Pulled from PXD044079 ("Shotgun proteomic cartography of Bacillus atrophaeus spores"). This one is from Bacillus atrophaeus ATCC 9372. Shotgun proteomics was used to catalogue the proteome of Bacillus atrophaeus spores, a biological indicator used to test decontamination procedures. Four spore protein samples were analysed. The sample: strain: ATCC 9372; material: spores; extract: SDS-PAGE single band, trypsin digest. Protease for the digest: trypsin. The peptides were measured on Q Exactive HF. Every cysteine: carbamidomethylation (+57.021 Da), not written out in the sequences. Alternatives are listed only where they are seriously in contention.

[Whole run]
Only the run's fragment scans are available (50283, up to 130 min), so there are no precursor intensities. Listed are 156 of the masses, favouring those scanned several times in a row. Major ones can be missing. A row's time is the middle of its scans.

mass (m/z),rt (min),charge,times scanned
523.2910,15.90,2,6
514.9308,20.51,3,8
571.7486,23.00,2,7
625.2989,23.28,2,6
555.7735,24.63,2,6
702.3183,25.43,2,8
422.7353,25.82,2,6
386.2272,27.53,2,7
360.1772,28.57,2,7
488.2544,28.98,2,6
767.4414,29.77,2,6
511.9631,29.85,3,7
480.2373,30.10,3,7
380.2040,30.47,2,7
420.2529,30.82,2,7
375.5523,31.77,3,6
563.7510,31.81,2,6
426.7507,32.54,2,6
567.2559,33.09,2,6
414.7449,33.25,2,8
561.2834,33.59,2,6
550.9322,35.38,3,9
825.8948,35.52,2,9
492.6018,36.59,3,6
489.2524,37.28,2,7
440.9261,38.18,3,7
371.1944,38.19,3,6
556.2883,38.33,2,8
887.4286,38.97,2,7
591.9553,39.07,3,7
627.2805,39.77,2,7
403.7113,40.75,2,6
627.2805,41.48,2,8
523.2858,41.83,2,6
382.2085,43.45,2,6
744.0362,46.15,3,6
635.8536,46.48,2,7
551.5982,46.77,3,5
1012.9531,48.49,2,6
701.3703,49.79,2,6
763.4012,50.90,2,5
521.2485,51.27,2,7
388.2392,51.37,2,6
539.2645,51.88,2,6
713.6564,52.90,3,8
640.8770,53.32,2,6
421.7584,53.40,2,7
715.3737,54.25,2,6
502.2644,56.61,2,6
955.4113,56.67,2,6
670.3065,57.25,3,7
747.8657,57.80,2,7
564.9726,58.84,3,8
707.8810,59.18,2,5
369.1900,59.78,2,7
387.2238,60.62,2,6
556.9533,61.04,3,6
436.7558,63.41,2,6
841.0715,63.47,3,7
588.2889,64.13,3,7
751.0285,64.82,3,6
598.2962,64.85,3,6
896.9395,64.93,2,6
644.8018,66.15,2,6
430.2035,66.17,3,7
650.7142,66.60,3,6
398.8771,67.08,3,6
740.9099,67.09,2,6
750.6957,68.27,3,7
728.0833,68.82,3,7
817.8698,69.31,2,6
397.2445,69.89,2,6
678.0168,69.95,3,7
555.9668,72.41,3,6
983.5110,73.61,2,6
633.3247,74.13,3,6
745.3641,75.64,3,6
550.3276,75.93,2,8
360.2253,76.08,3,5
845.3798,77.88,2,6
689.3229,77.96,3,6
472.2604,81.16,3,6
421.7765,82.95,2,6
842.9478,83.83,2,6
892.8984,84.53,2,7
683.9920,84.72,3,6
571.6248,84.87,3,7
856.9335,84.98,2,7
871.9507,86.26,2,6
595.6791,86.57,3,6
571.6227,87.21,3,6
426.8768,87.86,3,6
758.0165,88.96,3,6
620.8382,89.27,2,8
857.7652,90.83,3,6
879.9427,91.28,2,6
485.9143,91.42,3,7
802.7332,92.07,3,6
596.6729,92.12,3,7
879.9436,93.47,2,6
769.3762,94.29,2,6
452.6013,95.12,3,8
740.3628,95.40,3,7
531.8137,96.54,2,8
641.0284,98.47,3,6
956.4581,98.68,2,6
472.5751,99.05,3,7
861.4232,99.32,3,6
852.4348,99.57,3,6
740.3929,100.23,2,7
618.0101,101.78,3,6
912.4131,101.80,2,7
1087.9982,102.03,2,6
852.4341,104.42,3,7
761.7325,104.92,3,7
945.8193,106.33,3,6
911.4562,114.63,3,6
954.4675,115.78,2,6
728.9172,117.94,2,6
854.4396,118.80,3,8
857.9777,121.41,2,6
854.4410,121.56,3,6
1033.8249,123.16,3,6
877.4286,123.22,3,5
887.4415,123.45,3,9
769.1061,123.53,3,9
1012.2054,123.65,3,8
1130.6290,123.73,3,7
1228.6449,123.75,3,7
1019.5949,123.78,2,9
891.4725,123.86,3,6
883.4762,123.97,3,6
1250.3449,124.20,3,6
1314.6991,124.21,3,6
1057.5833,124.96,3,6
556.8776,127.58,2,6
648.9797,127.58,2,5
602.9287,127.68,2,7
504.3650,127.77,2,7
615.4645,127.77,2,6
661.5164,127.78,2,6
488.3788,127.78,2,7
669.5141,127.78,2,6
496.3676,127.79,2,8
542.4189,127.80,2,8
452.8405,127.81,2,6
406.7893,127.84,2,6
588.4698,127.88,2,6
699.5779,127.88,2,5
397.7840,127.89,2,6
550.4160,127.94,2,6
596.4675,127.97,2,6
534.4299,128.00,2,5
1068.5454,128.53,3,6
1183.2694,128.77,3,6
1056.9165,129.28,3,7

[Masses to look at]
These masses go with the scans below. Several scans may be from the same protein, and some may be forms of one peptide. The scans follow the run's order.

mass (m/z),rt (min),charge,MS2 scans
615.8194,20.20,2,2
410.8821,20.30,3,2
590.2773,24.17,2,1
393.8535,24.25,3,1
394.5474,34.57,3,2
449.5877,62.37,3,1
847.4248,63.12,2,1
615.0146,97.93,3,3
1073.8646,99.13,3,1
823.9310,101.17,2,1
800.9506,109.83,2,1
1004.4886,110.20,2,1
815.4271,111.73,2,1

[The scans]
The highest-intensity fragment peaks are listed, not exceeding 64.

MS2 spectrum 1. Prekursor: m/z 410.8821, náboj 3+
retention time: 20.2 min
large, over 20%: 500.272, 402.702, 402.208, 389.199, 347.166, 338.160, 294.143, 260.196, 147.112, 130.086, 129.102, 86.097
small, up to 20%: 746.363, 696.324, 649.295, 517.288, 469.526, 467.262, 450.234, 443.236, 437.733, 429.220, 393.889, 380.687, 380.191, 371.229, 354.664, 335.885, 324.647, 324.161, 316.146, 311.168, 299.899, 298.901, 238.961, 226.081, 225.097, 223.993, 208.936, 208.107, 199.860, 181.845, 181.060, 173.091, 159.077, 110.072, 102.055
Proposed peptide: ENIKNDQELK
Reliability: 99%
What each peak is: immonium L/I (86.097), a1 (102.055), y1-18 (129.102), y1-17 (130.086), y1 (147.112), b2-18 (226.081), y2 (260.196), y3-18 (371.229), y7-17(2+) (429.220), y7(2+) (437.733), b4-18 (467.262), y4-17 (500.272), b6-18 (696.324), y6 (746.363)

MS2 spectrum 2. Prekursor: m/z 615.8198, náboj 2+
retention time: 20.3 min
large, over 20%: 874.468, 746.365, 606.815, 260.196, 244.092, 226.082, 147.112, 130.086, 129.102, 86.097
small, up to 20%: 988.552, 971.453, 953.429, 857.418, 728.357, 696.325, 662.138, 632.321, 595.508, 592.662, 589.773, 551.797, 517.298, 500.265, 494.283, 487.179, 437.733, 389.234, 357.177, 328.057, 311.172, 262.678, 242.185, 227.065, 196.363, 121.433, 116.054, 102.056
The same neutral mass as scan 1, at another charge and at about the same time. The peaks in common include that scan's y1, y2, y6 and y7(2+).
Proposed peptide: ENIKNDQELK
Reliability: 99%
What each peak is: immonium L/I (86.097), a1 (102.056), y1-18 (129.102), y1-17 (130.086), y1 (147.112), b2-18 (226.082), b2-17 (227.065), y2-18 (242.185), b2 (244.092), y2 (260.196), b3 (357.177), y3 (389.234), y7(2+) (437.733), int. NDQE (487.179), y8(2+) (494.283), y4-17 (500.265), y4 (517.298), p-18(2+) (606.815), y5 (632.321), b6-18 (696.325), y6-18 (728.357), y6 (746.365), y7 (874.468), b8-18 (953.429), b8 (971.453)

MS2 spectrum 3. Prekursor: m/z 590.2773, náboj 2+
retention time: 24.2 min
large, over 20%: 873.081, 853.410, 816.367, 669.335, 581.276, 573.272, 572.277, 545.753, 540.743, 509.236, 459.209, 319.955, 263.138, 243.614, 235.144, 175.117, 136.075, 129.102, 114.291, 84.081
Proposed peptide: VYTM[Oxidation]HEIDR
Reliability: 99%
What each peak is: immonium Y (136.075), y1 (175.117), a2 (235.144), b2 (263.138), y7(2+) (459.209), y8(2+) (540.743), p-18(2+) (581.276), y5 (669.335), y6 (816.367), y7-64 (853.410)

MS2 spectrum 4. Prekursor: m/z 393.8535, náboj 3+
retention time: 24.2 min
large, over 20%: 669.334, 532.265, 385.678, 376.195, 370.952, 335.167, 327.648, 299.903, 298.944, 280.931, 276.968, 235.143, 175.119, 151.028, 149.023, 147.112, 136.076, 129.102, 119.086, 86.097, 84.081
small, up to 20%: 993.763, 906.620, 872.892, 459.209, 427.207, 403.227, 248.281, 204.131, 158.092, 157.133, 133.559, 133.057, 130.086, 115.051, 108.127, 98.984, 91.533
Same neutral mass as scan 3, in a different charge state and at about the same time. Recurring here: that scan's y1, y5 and y7(2+).
Proposed peptide: VYTM[Oxidation]HEIDR
Reliability: 99%
What each peak is: immonium L/I (86.097), immonium Y (136.076), y1-17 (158.092), y1 (175.119), a2 (235.143), y5(2+) (335.167), y3 (403.227), y7-64(2+) (427.207), y7(2+) (459.209), y4 (532.265), y5 (669.334)

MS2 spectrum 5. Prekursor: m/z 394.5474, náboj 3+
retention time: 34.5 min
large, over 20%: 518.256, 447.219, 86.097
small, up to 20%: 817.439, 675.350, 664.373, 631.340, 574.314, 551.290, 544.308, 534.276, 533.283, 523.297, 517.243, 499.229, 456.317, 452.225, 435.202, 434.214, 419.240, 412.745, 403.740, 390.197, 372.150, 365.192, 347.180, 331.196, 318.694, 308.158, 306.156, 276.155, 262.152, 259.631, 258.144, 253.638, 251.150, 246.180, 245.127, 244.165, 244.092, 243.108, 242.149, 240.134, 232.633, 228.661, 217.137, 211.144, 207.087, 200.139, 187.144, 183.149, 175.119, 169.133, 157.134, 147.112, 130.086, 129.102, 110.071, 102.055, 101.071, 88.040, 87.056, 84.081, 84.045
Proposed peptide: NLHSVLAGNEK
Reliability: 99%
What each peak is: immonium E-18 (84.045), immonium K-17 (84.081), immonium L/I (86.097), a1 (87.056), immonium E (102.055), immonium H (110.071), y1-18 (129.102), y1-17 (130.086), y1 (147.112), a2 (200.139), int. LAG (242.149), int. AGN (243.108), int. NE (244.092), int. LH (251.150), y2-18 (258.144), y5(2+) (259.631), y2 (276.155), b3-18 (347.180), b3 (365.192), int. AGNE (372.150), y3 (390.197), b4-18 (434.214), b4-17 (435.202), y4 (447.219), b4 (452.225), y5 (518.256), a5 (523.297), b5-18 (533.283), b5 (551.290), y6 (631.340), b6 (664.373), y8 (817.439)

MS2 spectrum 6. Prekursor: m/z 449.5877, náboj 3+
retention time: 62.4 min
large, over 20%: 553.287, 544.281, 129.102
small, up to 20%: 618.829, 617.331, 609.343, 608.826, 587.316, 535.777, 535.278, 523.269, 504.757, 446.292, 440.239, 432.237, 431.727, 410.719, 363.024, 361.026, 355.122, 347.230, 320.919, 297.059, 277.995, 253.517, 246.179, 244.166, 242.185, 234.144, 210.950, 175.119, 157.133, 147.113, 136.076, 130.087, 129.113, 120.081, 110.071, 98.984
Proposed peptide: unknown

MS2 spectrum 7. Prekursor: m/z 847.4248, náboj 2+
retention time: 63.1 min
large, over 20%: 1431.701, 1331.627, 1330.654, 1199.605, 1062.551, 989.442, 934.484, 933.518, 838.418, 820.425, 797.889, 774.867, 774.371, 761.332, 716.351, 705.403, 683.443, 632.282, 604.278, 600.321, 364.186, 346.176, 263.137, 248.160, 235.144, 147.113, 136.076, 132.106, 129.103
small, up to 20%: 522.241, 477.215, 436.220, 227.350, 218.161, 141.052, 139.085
Compared with scan 3, this peptide measures about 514.30 Da heavier. Recurring here: scan 3's b2. Shifted by that mass, divided by the ion's charge: scan 3's y6 to 1330.654 (y11 here), y7(2+) to 716.351 (y12(2+) here), y8(2+) to 797.889 (y13(2+) here).
Proposed peptide: VYTMHEIDRLGMTK
Reliability: 99%
What each peak is: y1-18 (129.103), immonium Y (136.076), y1 (147.113), a2 (235.144), y2 (248.160), b2 (263.137), b3-18 (346.176), b3 (364.186), y4 (436.220), b4-18 (477.215), y10(2+) (600.321), b5 (632.282), y6 (705.403), y12(2+) (716.351), b6 (761.332), b13(2+) (774.371), b13(2+) iso1 (774.867), y13(2+) (797.889), y7 (820.425), p-18(2+) (838.418), y8 (933.518), b8 (989.442), y9 (1062.551), y10 (1199.605), y11 (1330.654), y12 (1431.701)

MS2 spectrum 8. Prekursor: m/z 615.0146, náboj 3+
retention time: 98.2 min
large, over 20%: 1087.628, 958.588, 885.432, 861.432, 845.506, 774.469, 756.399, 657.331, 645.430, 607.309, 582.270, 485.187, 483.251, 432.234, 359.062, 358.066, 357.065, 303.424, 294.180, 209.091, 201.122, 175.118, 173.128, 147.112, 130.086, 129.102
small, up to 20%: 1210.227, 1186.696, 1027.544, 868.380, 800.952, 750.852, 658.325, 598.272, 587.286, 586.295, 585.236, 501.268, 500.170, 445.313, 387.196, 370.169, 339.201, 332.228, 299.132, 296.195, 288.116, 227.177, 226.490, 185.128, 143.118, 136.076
Proposed peptide: NKTGNAAVELAESLLGKK
Reliability: 99%
What each peak is: y1-18 (129.102), y1-17 (130.086), y1 (147.112), int. AES (288.116), y3 (332.228), y4 (445.313), b6 (586.295), y6 (645.430), b7 (657.331), b8 (756.399), y7 (774.469), y16(2+) (800.952), y8 (845.506), b9 (885.432), y9 (958.588), y10 (1087.628), y11 (1186.696)

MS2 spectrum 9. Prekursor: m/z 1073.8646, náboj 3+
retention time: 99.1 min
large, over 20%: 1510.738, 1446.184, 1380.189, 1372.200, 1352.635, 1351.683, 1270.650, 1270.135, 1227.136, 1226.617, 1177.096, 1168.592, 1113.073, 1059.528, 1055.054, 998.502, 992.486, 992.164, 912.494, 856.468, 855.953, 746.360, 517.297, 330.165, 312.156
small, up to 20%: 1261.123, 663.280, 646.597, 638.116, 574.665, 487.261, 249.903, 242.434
Proposed peptide: LSEMGYSVEDLGDIPINRENIKNDQELK
Reliability: 90%
What each peak is: b3-18 (312.156), b3 (330.165), y4 (517.297), b6-18 (663.280), y6 (746.360), y14(2+) (855.953), y7-18 (856.468), y15(2+) (912.494), y17(2+) (998.502), y18(2+) (1055.054), y20-17(2+) (1168.592), y20(2+) (1177.096), y21(2+) (1226.617), y22-18(2+) (1261.123), y22(2+) (1270.135), y23(2+) (1351.683), y24(2+) (1380.189)

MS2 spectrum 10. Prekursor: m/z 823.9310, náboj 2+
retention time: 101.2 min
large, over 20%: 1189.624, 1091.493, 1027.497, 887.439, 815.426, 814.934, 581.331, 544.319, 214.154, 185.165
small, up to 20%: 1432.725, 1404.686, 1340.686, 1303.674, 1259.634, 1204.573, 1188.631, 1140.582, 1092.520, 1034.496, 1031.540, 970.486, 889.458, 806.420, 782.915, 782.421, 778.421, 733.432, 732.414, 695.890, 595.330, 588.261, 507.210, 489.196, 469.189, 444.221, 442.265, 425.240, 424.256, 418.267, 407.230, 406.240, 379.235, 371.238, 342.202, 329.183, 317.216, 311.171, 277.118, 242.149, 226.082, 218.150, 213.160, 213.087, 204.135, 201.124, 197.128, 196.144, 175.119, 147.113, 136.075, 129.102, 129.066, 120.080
Proposed peptide: QISIIGM[Oxidation]PMDLGQAR as its M+1 isotope
Reliability: 90%
What each peak is: y1 (175.119), a2 (214.154), b2 (242.149), b3-18 (311.171), b3 (329.183), b4-18 (424.256), b4-17 (425.240), b4 (442.265), y8(2+) (444.221), y5 (544.319), y8 (887.439), y10-64 (1027.497), y10 (1091.493), y11-64 (1140.582), y11 (1204.573), y13 (1404.686)

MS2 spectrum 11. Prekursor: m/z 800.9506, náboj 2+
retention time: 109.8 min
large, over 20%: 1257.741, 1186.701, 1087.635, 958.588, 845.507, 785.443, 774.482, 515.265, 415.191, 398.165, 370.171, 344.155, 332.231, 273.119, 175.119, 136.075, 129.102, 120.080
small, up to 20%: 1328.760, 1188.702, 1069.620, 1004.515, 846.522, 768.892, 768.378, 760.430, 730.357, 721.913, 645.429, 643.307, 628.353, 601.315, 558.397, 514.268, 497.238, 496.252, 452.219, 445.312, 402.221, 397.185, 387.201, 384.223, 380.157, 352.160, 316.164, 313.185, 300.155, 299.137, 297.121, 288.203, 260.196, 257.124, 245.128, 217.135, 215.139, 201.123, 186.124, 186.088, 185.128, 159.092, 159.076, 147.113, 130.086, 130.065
Compared with scan 8, this peptide measures about 242.14 Da lighter. The peaks in common include scan 8's y1, y3, y4, y6, y8, y9, y10 and y11. Moved by the same mass: scan 8's b6 to 344.155 (b4 here), b7 to 415.191 (b5 here), b9 to 643.307 (b7 here).
Proposed peptide: TGNAAVELAESLLGKK
Reliability: 99%
What each peak is: y1-18 (129.102), y1-17 (130.086), y1 (147.113), b2 (159.076), int. LA (185.128), int. NA (186.088), int. GK (186.124), int. SL (201.123), int. NAA (257.124), b3 (273.119), int. AVE (300.155), a4 (316.164), y3 (332.231), b4 (344.155), a5 (387.201), b5-18 (397.185), b5-17 (398.165), b5 (415.191), y4 (445.312), b6-18 (496.252), b6-17 (497.238), y5 (558.397), b7 (643.307), y6 (645.429), y14(2+) (721.913), y8 (845.507), y9 (958.588), y10-18 (1069.620), y10 (1087.635), y11 (1186.701), y12 (1257.741)

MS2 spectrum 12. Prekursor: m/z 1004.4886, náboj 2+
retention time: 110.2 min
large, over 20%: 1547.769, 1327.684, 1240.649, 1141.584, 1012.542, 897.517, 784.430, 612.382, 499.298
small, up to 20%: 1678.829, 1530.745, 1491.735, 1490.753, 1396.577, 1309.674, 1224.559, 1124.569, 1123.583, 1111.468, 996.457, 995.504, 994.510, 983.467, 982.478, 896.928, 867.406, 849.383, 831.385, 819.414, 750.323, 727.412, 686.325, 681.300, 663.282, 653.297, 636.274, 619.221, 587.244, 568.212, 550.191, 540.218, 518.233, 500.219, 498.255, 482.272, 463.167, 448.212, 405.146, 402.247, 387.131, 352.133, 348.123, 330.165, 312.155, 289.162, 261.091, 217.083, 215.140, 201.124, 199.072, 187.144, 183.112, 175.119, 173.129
Proposed peptide: LSEMGYSVEDLGDIPINR
Reliability: 99%
What each peak is: a2 (173.129), y1 (175.119), b2-18 (183.112), int. SE-18 (199.072), b2 (201.124), int. SE (217.083), int. EM (261.091), y2 (289.162), b3-18 (312.155), b3 (330.165), int. SEM (348.123), int. MGY (352.133), y3 (402.247), int. SEMG (405.146), y4-17 (482.272), y9-17(2+) (498.255), y4 (499.298), b5-18 (500.219), b5 (518.233), y5 (612.382), a6 (653.297), b6-18 (663.282), b6 (681.300), y6 (727.412), b7-18 (750.323), y7 (784.430), y15-17(2+) (831.385), b8-18 (849.383), b8 (867.406), y8 (897.517), y9-17 (995.504), y9 (1012.542), b10 (1111.468), y10-18 (1123.583), y10-17 (1124.569), y10 (1141.584), b11 (1224.559), y11 (1240.649), y12-18 (1309.674), y12 (1327.684), b13 (1396.577), y13 (1490.753), y14-17 (1530.745), y14 (1547.769), y15 (1678.829)

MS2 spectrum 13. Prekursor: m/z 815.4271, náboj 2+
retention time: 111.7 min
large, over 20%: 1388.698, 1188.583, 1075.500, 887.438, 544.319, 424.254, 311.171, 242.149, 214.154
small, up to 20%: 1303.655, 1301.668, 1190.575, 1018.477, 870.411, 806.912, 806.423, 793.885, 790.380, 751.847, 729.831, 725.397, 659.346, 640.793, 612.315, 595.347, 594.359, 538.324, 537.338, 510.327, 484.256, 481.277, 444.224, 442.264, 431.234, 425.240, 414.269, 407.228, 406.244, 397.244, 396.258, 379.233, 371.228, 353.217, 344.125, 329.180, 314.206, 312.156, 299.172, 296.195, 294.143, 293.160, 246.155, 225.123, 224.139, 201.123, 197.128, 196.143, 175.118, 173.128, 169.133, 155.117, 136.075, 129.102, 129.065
Proposed peptide: QISIIGMPMDLGQAR
Reliability: 99%
What each peak is: int. IS-28 (173.128), y1 (175.118), int. IS (201.123), a2 (214.154), b2-18 (224.139), b2-17 (225.123), b2 (242.149), y2 (246.155), int. ISI-18 (296.195), int. LGQ (299.172), b3-18 (311.171), b3-17 (312.156), int. ISI (314.206), b3 (329.180), int. PMD (344.125), int. SIIG (371.228), a4 (414.269), b4-18 (424.254), b4-17 (425.240), y4 (431.234), b4 (442.264), y8(2+) (444.224), b5-18 (537.338), b5-17 (538.324), y5 (544.319), b6-18 (594.359), b6-17 (595.347), y6 (659.346), b7-18 (725.397), y7 (790.380), p-18(2+) (806.423), p-17(2+) (806.912), y8-17 (870.411), y8 (887.438), y9 (1018.477), y10 (1075.500), y11 (1188.583), y12 (1301.668), y13 (1388.698)

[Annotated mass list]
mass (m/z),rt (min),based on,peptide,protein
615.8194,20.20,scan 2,ENIKNDQELK,Arginase (A0ABM5M2T5)
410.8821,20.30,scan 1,ENIKNDQELK,Arginase (A0ABM5M2T5)
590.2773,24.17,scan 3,VYTM[Oxidation]HEIDR,Arginase (A0ABM5M2T5)
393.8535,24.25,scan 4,VYTM[Oxidation]HEIDR,Arginase (A0ABM5M2T5)
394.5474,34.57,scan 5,NLHSVLAGNEK,Arginase (A0ABM5M2T5)
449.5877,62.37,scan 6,unknown,-
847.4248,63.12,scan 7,VYTMHEIDRLGMTK,Arginase (A0ABM5M2T5)
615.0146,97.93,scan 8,NKTGNAAVELAESLLGKK,Arginase (A0ABM5M2T5)
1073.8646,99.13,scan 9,LSEMGYSVEDLGDIPINRENIKNDQELK,Arginase (A0ABM5M2T5)
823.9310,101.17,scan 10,QISIIGM[Oxidation]PMDLGQAR as its M+1 isotope,Arginase (A0ABM5M2T5)
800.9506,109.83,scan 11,TGNAAVELAESLLGKK,Arginase (A0ABM5M2T5)
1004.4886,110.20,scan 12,LSEMGYSVEDLGDIPINR,Arginase (A0ABM5M2T5)
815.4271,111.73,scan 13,QISIIGMPMDLGQAR,Arginase (A0ABM5M2T5)

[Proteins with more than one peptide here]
- Scans 1, 2, 3, 4, 5, 7, 8, 9, 10, 11, 12 and 13: 9 peptides of Arginase (BATR1942_18215, A0ABM5M2T5). These scans cover residues 4-18, 37-75, 190-203 and 277-294 of its 296 residues.